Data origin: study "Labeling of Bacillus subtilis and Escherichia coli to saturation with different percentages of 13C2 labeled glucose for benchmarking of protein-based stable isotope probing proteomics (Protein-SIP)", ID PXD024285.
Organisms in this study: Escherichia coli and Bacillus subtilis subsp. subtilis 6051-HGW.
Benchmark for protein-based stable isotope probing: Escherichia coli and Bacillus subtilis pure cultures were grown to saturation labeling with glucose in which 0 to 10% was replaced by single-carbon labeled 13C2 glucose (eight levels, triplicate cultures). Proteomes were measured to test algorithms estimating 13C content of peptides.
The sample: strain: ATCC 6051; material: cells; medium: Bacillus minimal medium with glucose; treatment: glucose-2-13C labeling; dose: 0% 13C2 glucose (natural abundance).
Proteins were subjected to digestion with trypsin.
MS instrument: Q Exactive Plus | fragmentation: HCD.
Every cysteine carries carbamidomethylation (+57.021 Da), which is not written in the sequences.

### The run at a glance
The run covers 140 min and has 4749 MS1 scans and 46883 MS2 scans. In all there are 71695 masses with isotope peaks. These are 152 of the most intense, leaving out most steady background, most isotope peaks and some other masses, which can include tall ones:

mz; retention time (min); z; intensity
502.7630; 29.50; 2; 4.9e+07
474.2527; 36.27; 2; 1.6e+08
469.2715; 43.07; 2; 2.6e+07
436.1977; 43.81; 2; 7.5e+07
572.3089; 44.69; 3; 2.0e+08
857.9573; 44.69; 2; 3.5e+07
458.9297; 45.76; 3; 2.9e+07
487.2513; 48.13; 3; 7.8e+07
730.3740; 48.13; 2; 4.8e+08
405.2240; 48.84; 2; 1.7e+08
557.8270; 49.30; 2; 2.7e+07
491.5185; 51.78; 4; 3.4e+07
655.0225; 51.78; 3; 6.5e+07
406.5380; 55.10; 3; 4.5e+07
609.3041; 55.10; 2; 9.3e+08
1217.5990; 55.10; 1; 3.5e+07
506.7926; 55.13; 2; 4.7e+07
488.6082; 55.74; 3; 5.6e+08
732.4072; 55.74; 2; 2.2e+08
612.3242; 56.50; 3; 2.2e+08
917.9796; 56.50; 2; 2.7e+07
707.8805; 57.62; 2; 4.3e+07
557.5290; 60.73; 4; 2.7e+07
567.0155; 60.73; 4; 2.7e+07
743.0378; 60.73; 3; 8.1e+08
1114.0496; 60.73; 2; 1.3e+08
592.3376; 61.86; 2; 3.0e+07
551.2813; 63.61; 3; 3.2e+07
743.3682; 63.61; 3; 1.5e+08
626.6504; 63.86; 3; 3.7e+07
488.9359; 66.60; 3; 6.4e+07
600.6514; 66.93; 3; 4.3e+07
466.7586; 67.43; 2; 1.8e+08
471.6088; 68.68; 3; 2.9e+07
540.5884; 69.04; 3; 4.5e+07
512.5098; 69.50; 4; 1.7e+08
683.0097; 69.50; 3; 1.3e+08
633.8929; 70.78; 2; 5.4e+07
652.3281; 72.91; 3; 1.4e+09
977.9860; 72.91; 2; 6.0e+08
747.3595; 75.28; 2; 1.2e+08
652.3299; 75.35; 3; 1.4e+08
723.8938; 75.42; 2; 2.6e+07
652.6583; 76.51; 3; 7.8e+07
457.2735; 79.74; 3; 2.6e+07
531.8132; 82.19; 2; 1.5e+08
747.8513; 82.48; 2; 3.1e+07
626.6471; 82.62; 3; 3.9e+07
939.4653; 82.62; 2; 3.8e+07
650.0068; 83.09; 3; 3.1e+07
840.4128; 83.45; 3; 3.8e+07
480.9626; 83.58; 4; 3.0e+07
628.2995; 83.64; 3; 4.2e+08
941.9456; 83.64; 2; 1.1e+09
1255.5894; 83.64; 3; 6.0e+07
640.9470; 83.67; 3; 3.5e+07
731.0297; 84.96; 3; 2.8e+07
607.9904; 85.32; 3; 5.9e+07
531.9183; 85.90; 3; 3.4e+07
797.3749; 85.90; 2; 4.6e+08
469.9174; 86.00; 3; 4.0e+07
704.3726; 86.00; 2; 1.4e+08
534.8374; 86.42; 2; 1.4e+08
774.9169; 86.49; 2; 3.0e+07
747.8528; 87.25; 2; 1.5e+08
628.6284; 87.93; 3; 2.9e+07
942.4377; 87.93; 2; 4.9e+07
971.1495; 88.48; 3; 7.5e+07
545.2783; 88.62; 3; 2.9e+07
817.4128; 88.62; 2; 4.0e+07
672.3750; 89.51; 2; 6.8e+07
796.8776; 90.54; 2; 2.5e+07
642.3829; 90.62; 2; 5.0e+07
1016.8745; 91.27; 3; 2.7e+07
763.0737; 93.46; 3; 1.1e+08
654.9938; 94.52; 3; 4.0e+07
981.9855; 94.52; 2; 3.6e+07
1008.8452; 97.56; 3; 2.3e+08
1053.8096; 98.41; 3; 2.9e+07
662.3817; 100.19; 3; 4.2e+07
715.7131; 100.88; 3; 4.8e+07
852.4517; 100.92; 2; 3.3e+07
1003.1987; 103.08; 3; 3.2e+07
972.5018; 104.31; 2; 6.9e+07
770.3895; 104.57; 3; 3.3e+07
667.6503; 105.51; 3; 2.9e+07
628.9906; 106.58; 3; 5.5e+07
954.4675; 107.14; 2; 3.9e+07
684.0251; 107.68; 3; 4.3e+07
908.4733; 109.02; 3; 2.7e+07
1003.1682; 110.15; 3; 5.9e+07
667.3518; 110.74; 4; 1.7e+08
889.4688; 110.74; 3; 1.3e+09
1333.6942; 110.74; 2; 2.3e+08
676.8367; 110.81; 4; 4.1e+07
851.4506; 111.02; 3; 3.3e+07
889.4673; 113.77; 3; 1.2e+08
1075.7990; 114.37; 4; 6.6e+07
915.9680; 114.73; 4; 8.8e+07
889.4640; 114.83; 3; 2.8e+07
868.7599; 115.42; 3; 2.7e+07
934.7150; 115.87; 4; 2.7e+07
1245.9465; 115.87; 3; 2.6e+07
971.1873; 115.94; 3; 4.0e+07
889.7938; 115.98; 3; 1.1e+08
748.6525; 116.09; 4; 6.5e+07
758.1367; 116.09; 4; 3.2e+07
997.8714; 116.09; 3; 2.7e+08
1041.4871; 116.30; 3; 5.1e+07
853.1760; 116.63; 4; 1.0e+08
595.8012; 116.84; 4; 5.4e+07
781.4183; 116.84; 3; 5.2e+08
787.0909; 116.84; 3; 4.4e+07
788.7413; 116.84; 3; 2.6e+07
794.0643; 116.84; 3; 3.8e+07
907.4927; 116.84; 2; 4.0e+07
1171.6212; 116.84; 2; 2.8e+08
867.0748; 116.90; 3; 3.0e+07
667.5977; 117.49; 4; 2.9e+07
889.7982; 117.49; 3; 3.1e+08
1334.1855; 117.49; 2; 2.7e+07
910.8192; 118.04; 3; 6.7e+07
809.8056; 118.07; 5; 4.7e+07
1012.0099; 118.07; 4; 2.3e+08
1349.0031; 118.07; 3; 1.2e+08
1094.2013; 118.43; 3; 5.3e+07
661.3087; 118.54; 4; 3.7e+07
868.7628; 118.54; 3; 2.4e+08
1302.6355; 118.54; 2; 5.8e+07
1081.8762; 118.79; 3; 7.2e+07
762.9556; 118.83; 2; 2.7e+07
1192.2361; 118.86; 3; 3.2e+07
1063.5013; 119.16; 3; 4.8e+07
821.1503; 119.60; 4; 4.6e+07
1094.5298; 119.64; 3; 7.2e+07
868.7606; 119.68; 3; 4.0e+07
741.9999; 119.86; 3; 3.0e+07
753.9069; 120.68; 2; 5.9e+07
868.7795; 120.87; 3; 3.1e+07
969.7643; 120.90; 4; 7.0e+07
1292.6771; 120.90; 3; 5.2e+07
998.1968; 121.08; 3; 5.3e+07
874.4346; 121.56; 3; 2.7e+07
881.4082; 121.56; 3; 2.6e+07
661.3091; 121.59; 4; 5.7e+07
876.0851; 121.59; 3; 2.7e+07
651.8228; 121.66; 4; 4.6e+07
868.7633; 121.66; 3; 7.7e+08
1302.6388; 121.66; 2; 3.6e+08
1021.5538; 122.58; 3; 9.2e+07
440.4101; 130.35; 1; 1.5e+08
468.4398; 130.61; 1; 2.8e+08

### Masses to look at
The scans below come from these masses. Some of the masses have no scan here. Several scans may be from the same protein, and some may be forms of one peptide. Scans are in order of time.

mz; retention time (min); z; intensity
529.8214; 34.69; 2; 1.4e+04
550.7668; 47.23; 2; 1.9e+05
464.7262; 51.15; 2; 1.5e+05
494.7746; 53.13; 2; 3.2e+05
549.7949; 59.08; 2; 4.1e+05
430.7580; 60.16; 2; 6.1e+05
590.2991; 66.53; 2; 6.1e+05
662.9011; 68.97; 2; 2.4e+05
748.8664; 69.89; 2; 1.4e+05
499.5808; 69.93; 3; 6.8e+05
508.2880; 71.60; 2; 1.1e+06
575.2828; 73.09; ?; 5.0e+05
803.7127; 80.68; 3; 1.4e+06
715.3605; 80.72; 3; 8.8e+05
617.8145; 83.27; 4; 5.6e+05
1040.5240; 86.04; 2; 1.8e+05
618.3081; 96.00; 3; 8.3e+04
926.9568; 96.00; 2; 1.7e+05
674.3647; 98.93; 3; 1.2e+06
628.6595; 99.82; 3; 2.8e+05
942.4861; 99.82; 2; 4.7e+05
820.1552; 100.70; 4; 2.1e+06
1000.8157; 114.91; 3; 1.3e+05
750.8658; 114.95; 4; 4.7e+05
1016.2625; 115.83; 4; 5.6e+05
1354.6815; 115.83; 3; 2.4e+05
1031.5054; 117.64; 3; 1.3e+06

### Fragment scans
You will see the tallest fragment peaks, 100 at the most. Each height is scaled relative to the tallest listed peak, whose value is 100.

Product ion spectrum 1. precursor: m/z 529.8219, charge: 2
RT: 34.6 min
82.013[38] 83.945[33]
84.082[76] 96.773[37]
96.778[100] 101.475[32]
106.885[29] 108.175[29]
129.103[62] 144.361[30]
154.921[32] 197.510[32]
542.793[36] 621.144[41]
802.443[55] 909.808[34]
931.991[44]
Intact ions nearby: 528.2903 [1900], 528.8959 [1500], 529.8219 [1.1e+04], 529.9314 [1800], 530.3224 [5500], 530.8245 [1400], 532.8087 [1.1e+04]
Assignments: 802.443 (y8) | 129.103 (y1-18) | 84.082 (imm(K-17))
Peptide matches:
- KKPIGSGPFK | 60%
- another sequence or form | 40%
Protein: Oligopeptide-binding protein AppA (appA, P42061), if the peptide is right

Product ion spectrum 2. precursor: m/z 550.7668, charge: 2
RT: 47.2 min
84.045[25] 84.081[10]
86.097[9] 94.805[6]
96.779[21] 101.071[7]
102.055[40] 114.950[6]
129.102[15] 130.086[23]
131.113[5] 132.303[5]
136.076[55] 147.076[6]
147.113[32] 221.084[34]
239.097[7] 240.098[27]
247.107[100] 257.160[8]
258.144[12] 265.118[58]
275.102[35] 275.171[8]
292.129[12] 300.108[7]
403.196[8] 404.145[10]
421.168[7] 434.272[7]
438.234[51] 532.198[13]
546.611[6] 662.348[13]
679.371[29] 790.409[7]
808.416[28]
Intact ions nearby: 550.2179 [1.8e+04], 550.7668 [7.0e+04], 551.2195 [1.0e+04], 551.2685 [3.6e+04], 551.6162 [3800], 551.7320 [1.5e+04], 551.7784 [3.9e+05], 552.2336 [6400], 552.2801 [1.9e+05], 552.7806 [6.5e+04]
Assignments: 147.113 (y1) | 275.171 (y2) | 438.234 (y3) | 679.371 (y5) | 808.416 (y6) | 129.102 (y1-18) | 130.086 (y1-17) | 257.160 (y2-18) | 258.144 (y2-17) | 662.348 (y5-17) | 790.409 (y6-18) | 275.102 (b2-18) | 404.145 (b3-18) | 532.198 (b4-18) | 102.055 (a1) | 265.118 (a2) | 292.129 (int YQ) | 84.045 (imm(E-18)) | 84.081 (imm(K-17)) | 86.097 (imm(L/I)) | 101.071 (imm(Q)) | 136.076 (imm(Y))
Peptide matches:
- EYEQIYQK | 99%
Protein: Oligopeptide-binding protein AppA (appA, P42061)

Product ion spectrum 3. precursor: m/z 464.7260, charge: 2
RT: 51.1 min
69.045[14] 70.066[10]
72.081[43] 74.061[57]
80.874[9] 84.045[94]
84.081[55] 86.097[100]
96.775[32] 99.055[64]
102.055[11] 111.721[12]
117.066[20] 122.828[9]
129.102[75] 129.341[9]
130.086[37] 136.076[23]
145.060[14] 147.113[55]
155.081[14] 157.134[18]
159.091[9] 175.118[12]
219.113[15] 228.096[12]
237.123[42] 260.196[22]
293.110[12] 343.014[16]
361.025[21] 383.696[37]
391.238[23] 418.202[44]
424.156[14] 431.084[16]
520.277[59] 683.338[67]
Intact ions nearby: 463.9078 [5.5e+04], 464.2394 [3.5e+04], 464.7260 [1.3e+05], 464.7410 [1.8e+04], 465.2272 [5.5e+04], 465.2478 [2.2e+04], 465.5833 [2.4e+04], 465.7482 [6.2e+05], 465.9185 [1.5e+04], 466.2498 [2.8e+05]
Assignments: 147.113 (y1) | 260.196 (y2) | 391.238 (y3) | 520.277 (y4) | 683.338 (y5) | 145.060 (b2) | 129.102 (y1-18) | 130.086 (y1-17) | 383.696 (y6-18^2) | 228.096 (b3-18) | 117.066 (a2) | 74.061 (imm(T)) | 84.045 (imm(E-18)) | 84.081 (imm(K-17)) | 86.097 (imm(L/I)) | 102.055 (imm(E)) | 136.076 (imm(Y))
Peptide matches:
- GSTYEMLK | 99%
Protein: Oligopeptide-binding protein AppA (appA, P42061)

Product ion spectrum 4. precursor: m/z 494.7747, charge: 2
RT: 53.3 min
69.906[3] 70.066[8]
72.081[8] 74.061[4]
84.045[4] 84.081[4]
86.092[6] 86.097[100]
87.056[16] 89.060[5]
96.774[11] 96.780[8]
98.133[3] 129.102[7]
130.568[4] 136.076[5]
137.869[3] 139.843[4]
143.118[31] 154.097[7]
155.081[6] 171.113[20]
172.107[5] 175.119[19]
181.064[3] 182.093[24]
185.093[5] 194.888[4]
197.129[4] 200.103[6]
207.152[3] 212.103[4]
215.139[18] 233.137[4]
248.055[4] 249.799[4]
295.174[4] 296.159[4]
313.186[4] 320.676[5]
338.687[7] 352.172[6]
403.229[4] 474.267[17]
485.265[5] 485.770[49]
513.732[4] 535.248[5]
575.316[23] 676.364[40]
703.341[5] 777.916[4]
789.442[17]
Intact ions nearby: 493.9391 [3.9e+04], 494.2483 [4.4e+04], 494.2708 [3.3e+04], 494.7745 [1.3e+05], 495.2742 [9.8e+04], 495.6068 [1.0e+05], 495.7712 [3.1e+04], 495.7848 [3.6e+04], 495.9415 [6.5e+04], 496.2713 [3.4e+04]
Assignments: 175.119 (y1) | 403.229 (y3) | 474.267 (y4) | 575.316 (y5) | 676.364 (y6) | 338.687 (y6^2) | 789.442 (y7) | 200.103 (b2) | 313.186 (b3) | 182.093 (b2-18) | 295.174 (b3-18) | 296.159 (b3-17) | 172.107 (a2) | 485.770 (precursor-18^2) | 197.129 (int LT-18) | 215.139 (int LT) | 74.061 (imm(T)) | 84.045 (imm(Q-17)) | 86.097 (imm(L/I))
Peptide matches:
- QALTTALDR | 99%
Protein: Oligopeptide-binding protein AppA (appA, P42061)

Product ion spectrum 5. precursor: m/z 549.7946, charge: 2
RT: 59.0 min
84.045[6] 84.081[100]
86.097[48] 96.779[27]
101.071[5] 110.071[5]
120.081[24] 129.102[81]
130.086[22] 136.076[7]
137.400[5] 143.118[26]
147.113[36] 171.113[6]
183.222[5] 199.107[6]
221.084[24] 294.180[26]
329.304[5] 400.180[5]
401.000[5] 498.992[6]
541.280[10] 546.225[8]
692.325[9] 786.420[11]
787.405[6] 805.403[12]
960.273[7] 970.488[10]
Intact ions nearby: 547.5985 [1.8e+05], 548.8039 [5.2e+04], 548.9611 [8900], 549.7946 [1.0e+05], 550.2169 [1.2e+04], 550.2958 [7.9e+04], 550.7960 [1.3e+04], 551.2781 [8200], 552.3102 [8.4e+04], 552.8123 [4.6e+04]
Assignments: 147.113 (y1) | 294.180 (y2) | 970.488 (y8) | 692.325 (b6) | 805.403 (b7) | 129.102 (y1-18) | 130.086 (y1-17) | 787.405 (b7-18) | 541.280 (precursor-17^2) | 84.045 (imm(E-18)) | 84.081 (imm(K-17)) | 86.097 (imm(L/I)) | 120.081 (imm(F)) | 136.076 (imm(Y))
Peptide matches:
- KGDYEVLFK | 99%
Protein: Oligopeptide-binding protein AppA (appA, P42061)

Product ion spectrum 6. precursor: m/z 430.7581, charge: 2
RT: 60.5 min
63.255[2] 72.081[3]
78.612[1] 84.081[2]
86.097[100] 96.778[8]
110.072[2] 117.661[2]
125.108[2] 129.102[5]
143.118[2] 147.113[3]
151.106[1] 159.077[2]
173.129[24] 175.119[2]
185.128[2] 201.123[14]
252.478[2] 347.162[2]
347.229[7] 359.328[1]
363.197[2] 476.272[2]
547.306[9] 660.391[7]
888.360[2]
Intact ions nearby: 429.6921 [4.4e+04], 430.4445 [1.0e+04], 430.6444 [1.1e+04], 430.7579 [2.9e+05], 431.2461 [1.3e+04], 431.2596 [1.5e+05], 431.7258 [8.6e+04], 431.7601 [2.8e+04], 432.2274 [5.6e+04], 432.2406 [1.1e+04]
Assignments: 147.113 (y1) | 347.229 (y3) | 476.272 (y4) | 547.306 (y5) | 660.391 (y6) | 201.123 (b2) | 129.102 (y1-18) | 173.129 (a2) | 185.128 (int LA) | 84.081 (imm(K-17)) | 86.097 (imm(L/I))
Peptide matches:
- LSLAESIK | 99%
Protein: Oligopeptide-binding protein AppA (appA, P42061)

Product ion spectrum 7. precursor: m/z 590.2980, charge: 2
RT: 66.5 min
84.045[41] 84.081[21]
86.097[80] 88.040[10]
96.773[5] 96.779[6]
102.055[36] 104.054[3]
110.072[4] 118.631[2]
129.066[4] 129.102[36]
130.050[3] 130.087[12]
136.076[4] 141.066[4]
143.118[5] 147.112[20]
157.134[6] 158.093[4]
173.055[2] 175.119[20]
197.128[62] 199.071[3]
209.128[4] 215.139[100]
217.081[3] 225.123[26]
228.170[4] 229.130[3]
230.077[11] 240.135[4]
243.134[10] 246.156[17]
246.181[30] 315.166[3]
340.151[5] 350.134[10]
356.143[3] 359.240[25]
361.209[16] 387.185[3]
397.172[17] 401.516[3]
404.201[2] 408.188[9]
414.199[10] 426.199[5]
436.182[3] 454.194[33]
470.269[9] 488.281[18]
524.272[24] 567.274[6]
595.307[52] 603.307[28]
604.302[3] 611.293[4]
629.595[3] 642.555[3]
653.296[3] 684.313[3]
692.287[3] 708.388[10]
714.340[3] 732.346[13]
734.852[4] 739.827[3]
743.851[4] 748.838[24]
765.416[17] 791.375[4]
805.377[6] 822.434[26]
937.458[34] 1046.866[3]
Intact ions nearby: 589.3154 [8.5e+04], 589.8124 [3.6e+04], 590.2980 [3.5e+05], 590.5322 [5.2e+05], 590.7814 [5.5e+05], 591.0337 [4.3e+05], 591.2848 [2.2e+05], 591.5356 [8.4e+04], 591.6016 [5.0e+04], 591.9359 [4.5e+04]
Assignments: 147.112 (y1) | 246.181 (y2) | 361.209 (y3) | 524.272 (y4) | 595.307 (y5) | 708.388 (y6) | 765.416 (y7) | 822.434 (y8) | 937.458 (y9) | 243.134 (b2) | 129.102 (y1-18) | 130.087 (y1-17) | 228.170 (y2-18) | 225.123 (b2-18) | 340.151 (b3-18) | 397.172 (b4-18) | 454.194 (b5-18) | 567.274 (b6-18) | 102.055 (a1) | 215.139 (a2) | 173.055 (int DG) | 230.077 (int DGG) | 350.134 (int AYD) | 84.045 (imm(E-18)) | 84.081 (imm(K-17)) | 86.097 (imm(L/I)) | 88.040 (imm(D)) | 136.076 (imm(Y))
Peptide matches:
- ELDGGLAYDVK | 99%
Protein: Oligopeptide-binding protein AppA (appA, P42061)
Apparently also in the isolation window: ELEKENMERPEELEDELAR, 4+, precursor 590.53. Ions: 175.119 (y1) | 246.156 (y2) | 359.240 (y3) | 488.281 (y4) | 603.307 (y5) | 732.346 (y6)

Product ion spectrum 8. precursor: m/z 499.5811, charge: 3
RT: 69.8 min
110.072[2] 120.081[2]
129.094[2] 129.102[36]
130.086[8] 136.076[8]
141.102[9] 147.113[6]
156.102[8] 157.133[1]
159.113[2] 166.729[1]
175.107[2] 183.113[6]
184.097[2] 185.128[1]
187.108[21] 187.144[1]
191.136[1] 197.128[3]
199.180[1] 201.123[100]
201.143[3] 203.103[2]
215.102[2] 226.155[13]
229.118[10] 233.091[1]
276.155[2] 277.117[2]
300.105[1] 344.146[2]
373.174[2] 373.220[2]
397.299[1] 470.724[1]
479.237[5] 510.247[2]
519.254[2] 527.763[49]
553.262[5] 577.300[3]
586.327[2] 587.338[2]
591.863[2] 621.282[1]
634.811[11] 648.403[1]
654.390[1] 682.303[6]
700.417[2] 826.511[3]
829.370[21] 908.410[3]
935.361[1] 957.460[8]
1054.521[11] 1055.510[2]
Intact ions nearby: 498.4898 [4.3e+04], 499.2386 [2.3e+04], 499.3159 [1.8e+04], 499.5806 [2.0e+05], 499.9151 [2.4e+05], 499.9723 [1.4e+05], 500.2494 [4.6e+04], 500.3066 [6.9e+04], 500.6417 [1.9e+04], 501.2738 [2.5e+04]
Assignments: 147.113 (y1) | 276.155 (y2) | 553.262 (y4) | 682.303 (y5) | 829.370 (y6) | 957.460 (y7) | 479.237 (y7^2) | 1054.521 (y8) | 527.763 (y8^2) | 577.300 (y9^2) | 634.811 (y10^2) | 229.118 (b2) | 344.146 (b3) | 129.102 (y1-18) | 130.086 (y1-17) | 373.174 (y3-17) | 470.724 (y7-17^2) | 519.254 (y8-17^2) | 201.123 (a2) | 187.108 (int DV-28) | 197.128 (int VP) | 215.102 (int DV) | 226.155 (int PK) | 277.117 (int FE) | 373.220 (int PKF) | 120.081 (imm(F)) | 136.076 (imm(Y))
Peptide matches:
- DIDVPKFEYNEK | 99%
Protein: Oligopeptide-binding protein AppA (appA, P42061)

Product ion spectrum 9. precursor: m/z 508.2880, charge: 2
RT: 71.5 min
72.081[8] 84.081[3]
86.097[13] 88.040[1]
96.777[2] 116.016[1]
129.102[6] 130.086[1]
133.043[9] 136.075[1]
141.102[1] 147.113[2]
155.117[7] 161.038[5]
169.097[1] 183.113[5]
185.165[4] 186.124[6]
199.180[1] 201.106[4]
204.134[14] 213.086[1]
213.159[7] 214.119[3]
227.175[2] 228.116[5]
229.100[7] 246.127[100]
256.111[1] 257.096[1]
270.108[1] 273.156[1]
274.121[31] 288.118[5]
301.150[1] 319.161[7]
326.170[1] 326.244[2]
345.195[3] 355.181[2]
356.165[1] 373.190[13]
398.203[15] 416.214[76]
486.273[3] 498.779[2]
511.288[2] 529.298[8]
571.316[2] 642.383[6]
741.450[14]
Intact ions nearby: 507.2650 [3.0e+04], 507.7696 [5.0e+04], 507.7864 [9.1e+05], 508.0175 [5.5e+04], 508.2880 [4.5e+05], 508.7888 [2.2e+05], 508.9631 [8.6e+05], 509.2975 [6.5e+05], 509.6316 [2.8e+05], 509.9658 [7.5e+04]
Assignments: 147.113 (y1) | 204.134 (y2) | 319.161 (y3) | 186.124 (b2) | 129.102 (y1-18) | 130.086 (y1-17) | 301.150 (y3-18) | 169.097 (b2-17) | 72.081 (imm(V)) | 84.081 (imm(K-17)) | 88.040 (imm(D))
Peptide matches:
- KGVKFHDGK | 90%
Protein: Oligopeptide-binding protein AppA (appA, P42061)

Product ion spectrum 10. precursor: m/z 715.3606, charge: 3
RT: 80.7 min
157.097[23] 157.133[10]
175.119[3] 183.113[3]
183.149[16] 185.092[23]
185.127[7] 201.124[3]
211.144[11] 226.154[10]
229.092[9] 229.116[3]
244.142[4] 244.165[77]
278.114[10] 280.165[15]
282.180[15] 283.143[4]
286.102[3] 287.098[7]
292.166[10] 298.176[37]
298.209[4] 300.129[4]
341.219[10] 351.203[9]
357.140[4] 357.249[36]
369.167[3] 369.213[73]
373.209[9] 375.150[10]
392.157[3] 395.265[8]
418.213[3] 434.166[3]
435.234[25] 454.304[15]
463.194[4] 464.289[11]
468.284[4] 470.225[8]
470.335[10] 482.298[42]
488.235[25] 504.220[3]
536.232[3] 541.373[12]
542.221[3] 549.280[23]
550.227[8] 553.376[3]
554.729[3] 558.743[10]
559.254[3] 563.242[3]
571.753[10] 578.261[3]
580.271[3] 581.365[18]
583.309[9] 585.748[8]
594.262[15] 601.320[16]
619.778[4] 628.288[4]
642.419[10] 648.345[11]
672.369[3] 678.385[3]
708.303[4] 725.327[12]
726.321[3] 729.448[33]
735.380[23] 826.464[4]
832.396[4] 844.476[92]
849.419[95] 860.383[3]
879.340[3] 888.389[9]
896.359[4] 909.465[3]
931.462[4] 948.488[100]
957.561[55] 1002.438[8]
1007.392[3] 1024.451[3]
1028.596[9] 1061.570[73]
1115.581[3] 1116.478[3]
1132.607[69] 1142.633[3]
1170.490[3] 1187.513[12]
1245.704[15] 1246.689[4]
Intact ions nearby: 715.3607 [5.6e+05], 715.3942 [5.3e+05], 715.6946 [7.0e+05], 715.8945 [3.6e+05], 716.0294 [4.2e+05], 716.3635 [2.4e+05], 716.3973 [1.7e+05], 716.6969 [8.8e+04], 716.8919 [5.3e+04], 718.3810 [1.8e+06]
Assignments: 244.165 (y2) | 357.249 (y3) | 470.335 (y4) | 541.373 (y5) | 642.419 (y6) | 729.448 (y7) | 844.476 (y8) | 957.561 (y9) | 1028.596 (y10) | 1142.633 (y11) | 292.166 (b2) | 578.261 (b5) | 725.327 (b6) | 888.389 (b7) | 1002.438 (b8) | 1116.478 (b9) | 558.743 (b9^2) | 1187.513 (b10) | 594.262 (b10^2) | 226.154 (y2-18) | 826.464 (y8-18) | 550.227 (b9-17^2) | 1170.490 (b10-17) | 585.748 (b10-17^2) | 287.098 (int DGN) | 300.129 (int NNA) | 373.209 (int STAI) | 375.150 (int DSTA) | 392.157 (int YNN) | 395.265 (int AILP) | 434.166 (int DGNF) | 463.194 (int YNNA)
Peptide matches:
- YKDGNFYNNALDSTAILPK | 99%
Protein: Oligopeptide-binding protein AppA (appA, P42061)
Apparently also in the isolation window: SPIALVNSVNPYR, 2+, precursor 715.39. Ions: 175.119 (y1) | 185.092 (b2) | 298.176 (b3) | 369.213 (b4) | 435.234 (y3) | 482.298 (b5) | 549.280 (y4) | 581.365 (b6) | 648.345 (y5) | 735.380 (y6) | 849.419 (y7) | 948.488 (y8) | 1061.570 (y9) | 1132.607 (y10) | 1245.704 (y11)

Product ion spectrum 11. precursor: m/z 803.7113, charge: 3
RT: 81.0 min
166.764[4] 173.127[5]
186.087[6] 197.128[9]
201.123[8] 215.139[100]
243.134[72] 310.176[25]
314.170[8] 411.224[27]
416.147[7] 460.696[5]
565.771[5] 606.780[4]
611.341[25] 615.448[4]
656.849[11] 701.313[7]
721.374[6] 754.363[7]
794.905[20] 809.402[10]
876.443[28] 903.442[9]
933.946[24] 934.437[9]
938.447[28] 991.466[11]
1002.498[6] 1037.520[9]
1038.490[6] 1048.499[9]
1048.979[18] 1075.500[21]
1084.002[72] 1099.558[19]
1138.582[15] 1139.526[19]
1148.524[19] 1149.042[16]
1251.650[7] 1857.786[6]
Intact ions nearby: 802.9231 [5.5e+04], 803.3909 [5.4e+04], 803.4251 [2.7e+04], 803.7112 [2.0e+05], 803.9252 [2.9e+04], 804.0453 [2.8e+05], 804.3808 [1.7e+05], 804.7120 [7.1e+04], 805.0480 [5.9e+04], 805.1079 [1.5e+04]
Assignments: 310.176 (y2) | 411.224 (y3) | 611.341 (y5) | 1099.558 (y9) | 656.849 (y11^2) | 721.374 (y12^2) | 794.905 (y13^2) | 876.443 (y14^2) | 933.946 (y15^2) | 991.466 (y16^2) | 1048.499 (y17^2) | 1084.002 (y18^2) | 1148.524 (y19^2) | 243.134 (b2) | 314.170 (b3) | 1075.500 (y18-17^2) | 1139.526 (y19-18^2) | 215.139 (a2) | 173.127 (int TV-28) | 186.087 (int AN) | 201.123 (int TV)
Peptide matches:
- LEANDDYFEGRPYLDTVTYK | 99%
Protein: Oligopeptide-binding protein AppA (appA, P42061)

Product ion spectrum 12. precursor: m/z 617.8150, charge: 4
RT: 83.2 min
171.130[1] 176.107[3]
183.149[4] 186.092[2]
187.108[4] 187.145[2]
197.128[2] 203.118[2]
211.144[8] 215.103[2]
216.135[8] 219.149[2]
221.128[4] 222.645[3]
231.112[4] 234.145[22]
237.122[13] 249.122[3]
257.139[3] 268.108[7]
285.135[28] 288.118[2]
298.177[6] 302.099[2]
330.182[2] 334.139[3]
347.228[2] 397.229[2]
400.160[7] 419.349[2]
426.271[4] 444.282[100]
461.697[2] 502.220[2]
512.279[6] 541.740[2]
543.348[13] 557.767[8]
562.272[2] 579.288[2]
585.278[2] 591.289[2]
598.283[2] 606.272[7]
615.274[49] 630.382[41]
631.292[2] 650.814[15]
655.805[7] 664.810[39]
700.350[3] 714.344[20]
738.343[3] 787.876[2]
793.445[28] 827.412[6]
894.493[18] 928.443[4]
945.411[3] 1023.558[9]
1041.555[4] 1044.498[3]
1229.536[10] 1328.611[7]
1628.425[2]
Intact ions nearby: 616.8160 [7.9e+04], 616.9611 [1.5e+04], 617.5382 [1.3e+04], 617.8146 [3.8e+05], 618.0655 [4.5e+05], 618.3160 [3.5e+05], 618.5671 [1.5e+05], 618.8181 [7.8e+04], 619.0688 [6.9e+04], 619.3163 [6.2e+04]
Assignments: 234.145 (y2) | 347.228 (y3) | 444.282 (y4) | 222.645 (y4^2) | 543.348 (y5) | 630.382 (y6) | 793.445 (y7) | 397.229 (y7^2) | 894.493 (y8) | 1041.555 (y9) | 285.135 (b2) | 400.160 (b3) | 585.278 (b5) | 827.412 (b7) | 928.443 (b8) | 557.767 (b10^2) | 1229.536 (b11) | 615.274 (b11^2) | 1328.611 (b12) | 664.810 (b12^2) | 714.344 (b13^2) | 787.876 (b14^2) | 216.135 (y2-18) | 426.271 (y4-18) | 1023.558 (y9-18) | 512.279 (y9-18^2) | 606.272 (b11-18^2) | 655.805 (b12-18^2) | 257.139 (a2) | 183.149 (int PL-28) | 187.108 (int SV) | 197.128 (int VP) | 211.144 (int PL) | 215.103 (int DV) | 221.128 (int FT-28) | 231.112 (int FT-18) | 249.122 (int FT) | 288.118 (int TAD) | 298.177 (int PLS) | 302.099 (int ADD)
Peptide matches:
- FHDGKELTADDVVFTYSVPLSK | 99%
Protein: Oligopeptide-binding protein AppA (appA, P42061)

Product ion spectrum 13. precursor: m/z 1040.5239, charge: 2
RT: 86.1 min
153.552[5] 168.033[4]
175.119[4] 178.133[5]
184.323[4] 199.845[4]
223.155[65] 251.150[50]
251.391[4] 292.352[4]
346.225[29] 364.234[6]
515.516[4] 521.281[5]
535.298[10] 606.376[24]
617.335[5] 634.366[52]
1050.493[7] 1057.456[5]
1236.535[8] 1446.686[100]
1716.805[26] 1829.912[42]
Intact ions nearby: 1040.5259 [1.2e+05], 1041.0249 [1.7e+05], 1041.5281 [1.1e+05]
Assignments: 175.119 (y1) | 1050.493 (y8) | 1446.686 (y12) | 1716.805 (y15) | 1829.912 (y16) | 251.150 (b2) | 364.234 (b3) | 535.298 (b5) | 634.366 (b6) | 346.225 (b3-18) | 617.335 (b6-17) | 223.155 (a2) | 606.376 (a6)
Peptide matches:
- HILGNVPIADLEENEFNR | 90%
Protein: Oligopeptide-binding protein AppA (appA, P42061)

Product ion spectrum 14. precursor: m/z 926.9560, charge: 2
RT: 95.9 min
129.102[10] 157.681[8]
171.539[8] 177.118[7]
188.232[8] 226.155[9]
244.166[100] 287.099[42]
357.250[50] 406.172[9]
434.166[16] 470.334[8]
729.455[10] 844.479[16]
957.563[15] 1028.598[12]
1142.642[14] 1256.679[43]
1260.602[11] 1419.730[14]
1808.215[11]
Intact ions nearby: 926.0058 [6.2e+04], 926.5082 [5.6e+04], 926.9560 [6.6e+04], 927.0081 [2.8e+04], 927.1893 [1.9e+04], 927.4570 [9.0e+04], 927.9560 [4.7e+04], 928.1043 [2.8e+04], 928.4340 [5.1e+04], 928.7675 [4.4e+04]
Relative to scan 10, the neutral mass is about 291.16 Da lighter. Shared peaks include scan 10's y2, y3, y4, y7, y8, y9, y10 and y11. Shifted by that mass: scan 10's b5 to 287.099 (b3 here), b6 to 434.166 (b4 here).
Assignments: 244.166 (y2) | 357.250 (y3) | 470.334 (y4) | 729.455 (y7) | 844.479 (y8) | 957.563 (y9) | 1028.598 (y10) | 1142.642 (y11) | 1256.679 (y12) | 287.099 (b3) | 434.166 (b4) | 129.102 (y1-18) | 226.155 (y2-18) | 406.172 (a4)
Peptide matches:
- DGNFYNNALDSTAILPK | 99%
Protein: Oligopeptide-binding protein AppA (appA, P42061)

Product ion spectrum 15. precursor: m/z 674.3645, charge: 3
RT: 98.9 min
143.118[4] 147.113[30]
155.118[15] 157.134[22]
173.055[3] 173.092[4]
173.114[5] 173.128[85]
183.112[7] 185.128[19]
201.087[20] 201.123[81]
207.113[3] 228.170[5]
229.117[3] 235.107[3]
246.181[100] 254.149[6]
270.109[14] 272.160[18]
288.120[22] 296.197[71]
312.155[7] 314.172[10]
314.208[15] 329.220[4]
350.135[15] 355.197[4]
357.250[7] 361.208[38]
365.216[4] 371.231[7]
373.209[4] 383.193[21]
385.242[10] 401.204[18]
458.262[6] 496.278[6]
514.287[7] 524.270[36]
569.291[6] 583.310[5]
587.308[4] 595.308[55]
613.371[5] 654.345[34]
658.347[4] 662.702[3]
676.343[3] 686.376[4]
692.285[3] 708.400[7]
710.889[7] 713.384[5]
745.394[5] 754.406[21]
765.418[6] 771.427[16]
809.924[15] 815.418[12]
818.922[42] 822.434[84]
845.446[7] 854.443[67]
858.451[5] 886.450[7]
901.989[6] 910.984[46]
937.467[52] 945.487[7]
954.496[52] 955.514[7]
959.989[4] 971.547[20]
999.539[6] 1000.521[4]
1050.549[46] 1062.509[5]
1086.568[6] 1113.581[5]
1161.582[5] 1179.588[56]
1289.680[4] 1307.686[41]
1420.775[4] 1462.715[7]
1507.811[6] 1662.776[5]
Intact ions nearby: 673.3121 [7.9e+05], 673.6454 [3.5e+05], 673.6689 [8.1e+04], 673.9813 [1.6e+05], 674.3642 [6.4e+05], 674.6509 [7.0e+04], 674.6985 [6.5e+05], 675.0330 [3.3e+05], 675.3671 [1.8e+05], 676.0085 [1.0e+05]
Against scan 7, this peptide measures about 841.49 Da heavier. Shared peaks include that scan's y2, y3, y4, y5, y6, y7, y8 and y9.
Assignments: 147.113 (y1) | 246.181 (y2) | 361.208 (y3) | 524.270 (y4) | 595.308 (y5) | 708.400 (y6) | 765.418 (y7) | 822.434 (y8) | 937.467 (y9) | 1050.549 (y10) | 1179.588 (y11) | 1307.686 (y12) | 654.345 (y12^2) | 1420.775 (y13) | 710.889 (y13^2) | 1507.811 (y14) | 754.406 (y14^2) | 818.922 (y15^2) | 854.443 (y16^2) | 910.984 (y17^2) | 954.496 (y18^2) | 201.123 (b2) | 314.208 (b3) | 385.242 (b4) | 514.287 (b5) | 971.547 (b9) | 228.170 (y2-18) | 1161.582 (y11-18) | 1289.680 (y12-18) | 745.394 (y14-18^2) | 809.924 (y15-18^2) | 845.446 (y16-18^2) | 901.989 (y17-18^2) | 945.487 (y18-18^2) | 183.112 (b2-18) | 296.197 (b3-18) | 496.278 (b5-18) | 583.310 (b6-18) | 173.128 (a2) | 357.250 (a4) | 157.134 (int LA-28) | 173.055 (int DG) | 173.092 (int AE-28) | 185.128 (int LA) | 201.087 (int AE) | 207.113 (int AY-28) | 229.117 (int LD) | 235.107 (int AY) | 254.149 (int SLA-18) | 270.109 (int AES-18) | 272.160 (int SLA) | 288.120 (int AES) | 314.172 (int LAE) | 329.220 (int SIK) | 350.135 (int AYD) | 371.231 (int IKE) | 401.204 (int SLAE) | 458.262 (int ESIK)
Peptide matches:
- LSLAESIKELDGGLAYDVK | 99%
Protein: Oligopeptide-binding protein AppA (appA, P42061)

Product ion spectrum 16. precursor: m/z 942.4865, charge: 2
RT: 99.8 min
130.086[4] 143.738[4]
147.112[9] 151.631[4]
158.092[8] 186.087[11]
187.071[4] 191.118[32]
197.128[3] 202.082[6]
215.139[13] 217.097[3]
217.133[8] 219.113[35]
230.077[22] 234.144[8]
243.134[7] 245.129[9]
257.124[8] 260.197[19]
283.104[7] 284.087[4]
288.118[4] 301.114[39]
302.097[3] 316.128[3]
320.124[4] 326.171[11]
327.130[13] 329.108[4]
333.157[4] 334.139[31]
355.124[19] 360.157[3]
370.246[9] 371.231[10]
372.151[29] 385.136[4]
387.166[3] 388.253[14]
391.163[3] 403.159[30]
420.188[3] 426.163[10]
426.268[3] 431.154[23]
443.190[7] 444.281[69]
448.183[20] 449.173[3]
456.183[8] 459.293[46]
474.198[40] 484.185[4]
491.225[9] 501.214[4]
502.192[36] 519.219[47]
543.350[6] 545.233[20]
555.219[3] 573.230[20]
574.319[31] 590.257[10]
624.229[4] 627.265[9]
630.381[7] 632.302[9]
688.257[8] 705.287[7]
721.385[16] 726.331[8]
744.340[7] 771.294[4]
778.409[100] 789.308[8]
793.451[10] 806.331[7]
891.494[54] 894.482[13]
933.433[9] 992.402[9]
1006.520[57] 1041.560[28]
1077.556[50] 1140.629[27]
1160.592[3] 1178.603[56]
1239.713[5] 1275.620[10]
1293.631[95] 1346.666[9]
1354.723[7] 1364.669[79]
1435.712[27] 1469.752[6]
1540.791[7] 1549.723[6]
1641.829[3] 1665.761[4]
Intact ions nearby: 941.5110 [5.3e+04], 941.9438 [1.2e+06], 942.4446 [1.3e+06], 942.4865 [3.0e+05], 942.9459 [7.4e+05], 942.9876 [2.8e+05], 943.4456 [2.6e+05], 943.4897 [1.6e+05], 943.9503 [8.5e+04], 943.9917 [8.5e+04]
Compared with scan 12, this peptide measures about 584.27 Da lighter. Shared peaks include that scan's y2, y4, y5, y6, y7 and y9. Shifted by that mass: that scan's b7 to 243.134 (b2 here), b12 to 744.340 (b7 here).
Assignments: 147.112 (y1) | 234.144 (y2) | 444.281 (y4) | 543.350 (y5) | 630.381 (y6) | 793.451 (y7) | 1041.560 (y9) | 1140.629 (y10) | 1354.723 (y12) | 1469.752 (y13) | 1540.791 (y14) | 1641.829 (y15) | 243.134 (b2) | 744.340 (b7) | 130.086 (y1-17) | 426.268 (y4-18) | 326.171 (b3-18) | 627.265 (b6-18) | 726.331 (b7-18) | 215.139 (a2)
Peptide matches:
- ELTADDVVFTYSVPLSK | 99%
Protein: Oligopeptide-binding protein AppA (appA, P42061)
Apparently also in the isolation window: FADNAADTADIGFDAQLK, 2+, precursor 941.94. Ions: 219.113 (b2) | 260.197 (y2) | 334.139 (b3) | 388.253 (y3) | 448.183 (b4) | 459.293 (y4) | 519.219 (b5) | 574.319 (y5) | 590.257 (b6) | 705.287 (b7) | 721.385 (y6) | 778.409 (y7) | 806.331 (b8) | 891.494 (y8) | 1006.520 (y9) | 1077.556 (y10) | 1178.603 (y11) | 1293.631 (y12) | 1364.669 (y13) | 1435.712 (y14)

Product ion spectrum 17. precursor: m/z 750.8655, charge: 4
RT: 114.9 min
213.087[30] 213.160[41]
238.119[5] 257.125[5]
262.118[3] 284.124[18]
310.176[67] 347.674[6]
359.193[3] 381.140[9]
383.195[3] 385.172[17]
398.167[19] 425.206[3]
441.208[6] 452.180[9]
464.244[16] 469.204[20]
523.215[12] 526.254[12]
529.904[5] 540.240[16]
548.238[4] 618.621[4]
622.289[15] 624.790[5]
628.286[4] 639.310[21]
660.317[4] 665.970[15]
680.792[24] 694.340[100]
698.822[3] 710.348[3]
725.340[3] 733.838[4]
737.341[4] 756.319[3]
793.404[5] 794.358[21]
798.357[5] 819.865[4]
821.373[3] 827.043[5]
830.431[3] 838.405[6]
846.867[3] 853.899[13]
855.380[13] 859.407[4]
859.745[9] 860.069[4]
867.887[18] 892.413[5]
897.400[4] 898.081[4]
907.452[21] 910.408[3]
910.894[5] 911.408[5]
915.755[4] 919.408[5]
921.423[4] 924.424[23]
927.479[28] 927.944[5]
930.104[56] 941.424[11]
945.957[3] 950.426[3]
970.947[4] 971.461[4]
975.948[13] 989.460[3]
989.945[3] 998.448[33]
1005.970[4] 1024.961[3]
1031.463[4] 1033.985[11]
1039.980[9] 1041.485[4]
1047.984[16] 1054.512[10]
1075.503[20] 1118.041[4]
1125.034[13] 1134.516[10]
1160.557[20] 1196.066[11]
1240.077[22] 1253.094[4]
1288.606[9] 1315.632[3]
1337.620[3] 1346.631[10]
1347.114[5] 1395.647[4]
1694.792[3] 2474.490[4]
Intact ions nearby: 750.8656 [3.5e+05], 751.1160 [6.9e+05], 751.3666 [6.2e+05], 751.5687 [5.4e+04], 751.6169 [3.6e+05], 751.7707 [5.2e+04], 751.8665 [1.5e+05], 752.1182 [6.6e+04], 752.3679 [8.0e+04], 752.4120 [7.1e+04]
Assignments: 310.176 (y2) | 425.206 (y3) | 526.254 (y4) | 694.340 (y6) | 347.674 (y6^2) | 793.404 (y7) | 907.452 (y8) | 1054.512 (y9) | 1315.632 (y11) | 819.865 (y14^2) | 855.380 (y15^2) | 919.408 (y16^2) | 975.948 (y17^2) | 1039.980 (y18^2) | 1075.503 (y19^2) | 1125.034 (y20^2) | 1160.557 (y21^2) | 1196.066 (y22^2) | 1253.094 (y23^2) | 1288.606 (y24^2) | 213.160 (b2) | 846.867 (y15-17^2) | 910.408 (y16-18^2) | 910.894 (y16-17^2) | 1031.463 (y18-17^2) | 1337.620 (y25-17^2) | 257.125 (int ANA) | 284.124 (int PDA) | 385.172 (int PATD) | 398.167 (int PDAN) | 469.204 (int PDANA) | 540.240 (int PDANAA) | 548.238 (int PATDY)
Peptide matches:
- VIPDANAAVAQLQAGDINFFNVPATDYK, carrying a calcium ion in place of two protons (+37.947 Da) at an undetermined site | 90%
Protein: Oligopeptide-binding protein AppA (appA, P42061)

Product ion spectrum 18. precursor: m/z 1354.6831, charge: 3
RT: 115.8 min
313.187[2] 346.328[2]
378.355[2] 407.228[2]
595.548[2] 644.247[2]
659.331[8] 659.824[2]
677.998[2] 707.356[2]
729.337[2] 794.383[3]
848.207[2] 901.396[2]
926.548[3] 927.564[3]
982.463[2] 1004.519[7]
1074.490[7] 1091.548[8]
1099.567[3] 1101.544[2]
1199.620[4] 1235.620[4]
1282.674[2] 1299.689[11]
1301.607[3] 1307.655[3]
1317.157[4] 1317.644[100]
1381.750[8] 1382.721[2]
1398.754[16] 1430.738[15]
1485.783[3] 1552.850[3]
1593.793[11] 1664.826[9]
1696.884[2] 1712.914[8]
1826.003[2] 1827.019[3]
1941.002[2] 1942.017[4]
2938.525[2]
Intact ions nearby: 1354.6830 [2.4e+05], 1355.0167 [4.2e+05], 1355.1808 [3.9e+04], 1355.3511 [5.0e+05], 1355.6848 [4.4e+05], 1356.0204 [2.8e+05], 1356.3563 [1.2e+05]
Assignments: 407.228 (y3) | 707.356 (y5) | 794.383 (y6) | 1004.519 (y8) | 1091.548 (y9) | 1317.644 (y11) | 659.331 (y11^2) | 1430.738 (y12) | 1593.793 (y13) | 1664.826 (y14) | 313.187 (b3) | 1099.567 (b10) | 1299.689 (b12) | 1398.754 (b13) | 1485.783 (b14) | 1712.914 (b16) | 1826.003 (b17) | 1941.002 (b18) | 1199.620 (b23^2) | 1282.674 (b12-17) | 1381.750 (b13-17) | 1307.655 (b25-18^2) | 1827.019 (b17 isotope) | 1942.017 (b18 isotope)
Peptide matches:
- QALTTALDRESIVSQVLDGDGEVAYIPESPLSWNYPK | 90%
Protein: Oligopeptide-binding protein AppA (appA, P42061)

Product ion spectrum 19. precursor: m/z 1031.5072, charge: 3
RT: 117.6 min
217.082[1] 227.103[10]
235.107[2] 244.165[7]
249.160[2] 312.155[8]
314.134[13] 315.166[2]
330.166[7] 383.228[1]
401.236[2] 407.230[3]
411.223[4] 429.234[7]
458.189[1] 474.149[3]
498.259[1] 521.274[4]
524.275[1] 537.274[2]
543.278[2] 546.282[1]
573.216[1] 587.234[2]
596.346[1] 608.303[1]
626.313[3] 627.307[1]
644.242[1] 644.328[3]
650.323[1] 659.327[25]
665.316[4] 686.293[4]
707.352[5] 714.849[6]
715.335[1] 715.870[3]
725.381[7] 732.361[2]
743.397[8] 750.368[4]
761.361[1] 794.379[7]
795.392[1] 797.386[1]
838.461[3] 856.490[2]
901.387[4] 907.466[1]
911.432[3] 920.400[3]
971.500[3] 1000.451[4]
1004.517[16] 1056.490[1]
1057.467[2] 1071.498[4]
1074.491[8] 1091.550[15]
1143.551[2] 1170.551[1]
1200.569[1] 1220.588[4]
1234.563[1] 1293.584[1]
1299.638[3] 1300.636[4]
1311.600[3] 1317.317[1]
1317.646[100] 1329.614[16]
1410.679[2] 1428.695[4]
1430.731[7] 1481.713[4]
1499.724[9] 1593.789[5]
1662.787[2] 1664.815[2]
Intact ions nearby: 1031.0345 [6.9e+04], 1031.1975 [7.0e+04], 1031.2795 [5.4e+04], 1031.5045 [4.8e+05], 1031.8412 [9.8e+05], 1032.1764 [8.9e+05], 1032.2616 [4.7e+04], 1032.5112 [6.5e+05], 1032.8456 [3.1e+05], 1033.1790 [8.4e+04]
Relative to scan 18, this peptide measures about 969.53 Da lighter. Recurring here: that scan's y6, y8, y9, y11, y11^2, y12, y13 and y14. Shifted by that mass: that scan's b12 to 330.166 (b3 here), b13 to 429.234 (b4 here), b16 to 743.397 (b7 here).
Assignments: 244.165 (y2) | 407.230 (y3) | 521.274 (y4) | 707.352 (y5) | 794.379 (y6) | 907.466 (y7) | 1004.517 (y8) | 1091.550 (y9) | 546.282 (y9^2) | 1220.588 (y10) | 1317.646 (y11) | 659.327 (y11^2) | 1430.731 (y12) | 715.870 (y12^2) | 1593.789 (y13) | 1664.815 (y14) | 217.082 (b2) | 330.166 (b3) | 429.234 (b4) | 644.328 (b6) | 743.397 (b7) | 971.500 (b9) | 1143.551 (b11) | 1200.569 (b12) | 1329.614 (b13) | 1428.695 (b14) | 1499.724 (b15) | 1662.787 (b16) | 537.274 (y9-18^2) | 1299.638 (y11-18) | 1300.636 (y11-17) | 650.323 (y11-18^2) | 312.155 (b3-18) | 411.223 (b4-18) | 498.259 (b5-18) | 626.313 (b6-18) | 627.307 (b6-17) | 725.381 (b7-18) | 838.461 (b8-18) | 1311.600 (b13-18) | 1410.679 (b14-18) | 1481.713 (b15-18) | 401.236 (a4) | 227.103 (int PE) | 235.107 (int AY) | 314.134 (int PES) | 315.166 (int VSQ) | 524.275 (int PESPL) | 761.361 (int PLSWNY)
Peptide matches:
- ESIVSQVLDGDGEVAYIPESPLSWNYPK | 99%
Protein: Oligopeptide-binding protein AppA (appA, P42061)

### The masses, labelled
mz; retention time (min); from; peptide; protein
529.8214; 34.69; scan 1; KKPIGSGPFK (uncertain); appA, if the peptide is right
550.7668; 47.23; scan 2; EYEQIYQK; appA
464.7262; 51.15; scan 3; GSTYEMLK; appA
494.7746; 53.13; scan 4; QALTTALDR; appA
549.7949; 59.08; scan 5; KGDYEVLFK; appA
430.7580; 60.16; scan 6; LSLAESIK; appA
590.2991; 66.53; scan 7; ELDGGLAYDVK; appA
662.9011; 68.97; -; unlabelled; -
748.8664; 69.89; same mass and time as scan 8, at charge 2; DIDVPKFEYNEK; appA
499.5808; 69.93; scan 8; DIDVPKFEYNEK; appA
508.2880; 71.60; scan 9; KGVKFHDGK; appA
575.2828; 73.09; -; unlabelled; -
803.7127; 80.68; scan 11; LEANDDYFEGRPYLDTVTYK; appA
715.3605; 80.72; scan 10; YKDGNFYNNALDSTAILPK; appA
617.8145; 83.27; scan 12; FHDGKELTADDVVFTYSVPLSK; appA
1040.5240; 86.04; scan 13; HILGNVPIADLEENEFNR; appA
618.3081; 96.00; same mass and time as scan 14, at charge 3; DGNFYNNALDSTAILPK; appA
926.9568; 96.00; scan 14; DGNFYNNALDSTAILPK; appA
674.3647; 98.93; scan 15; LSLAESIKELDGGLAYDVK; appA
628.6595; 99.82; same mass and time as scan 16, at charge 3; ELTADDVVFTYSVPLSK; appA
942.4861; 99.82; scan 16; ELTADDVVFTYSVPLSK; appA
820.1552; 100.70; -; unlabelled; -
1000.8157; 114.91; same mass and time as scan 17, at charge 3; VIPDANAAVAQLQAGDINFFNVPATDYK with a calcium ion in place of two protons (+37.947 Da) (unlocalised); appA
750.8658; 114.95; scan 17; VIPDANAAVAQLQAGDINFFNVPATDYK plus a calcium ion in place of two protons (+37.947 Da), site not determined; appA
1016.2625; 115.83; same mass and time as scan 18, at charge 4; QALTTALDRESIVSQVLDGDGEVAYIPESPLSWNYPK; appA
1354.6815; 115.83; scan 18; QALTTALDRESIVSQVLDGDGEVAYIPESPLSWNYPK; appA
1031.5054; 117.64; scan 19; ESIVSQVLDGDGEVAYIPESPLSWNYPK; appA

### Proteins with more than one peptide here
- Scans 2, 3, 4, 5, 6, 7, 8, 9, 10, 11, 12, 13, 14, 15, 16, 17, 18 and 19: 18 peptides of Oligopeptide-binding protein AppA (appA, P42061). These scans cover residues 90-108, 111-136, 143-150, 155-163, 166-202, 224-271, 308-356 and 492-499 of its 543 residues. Scan 1 may belong here too.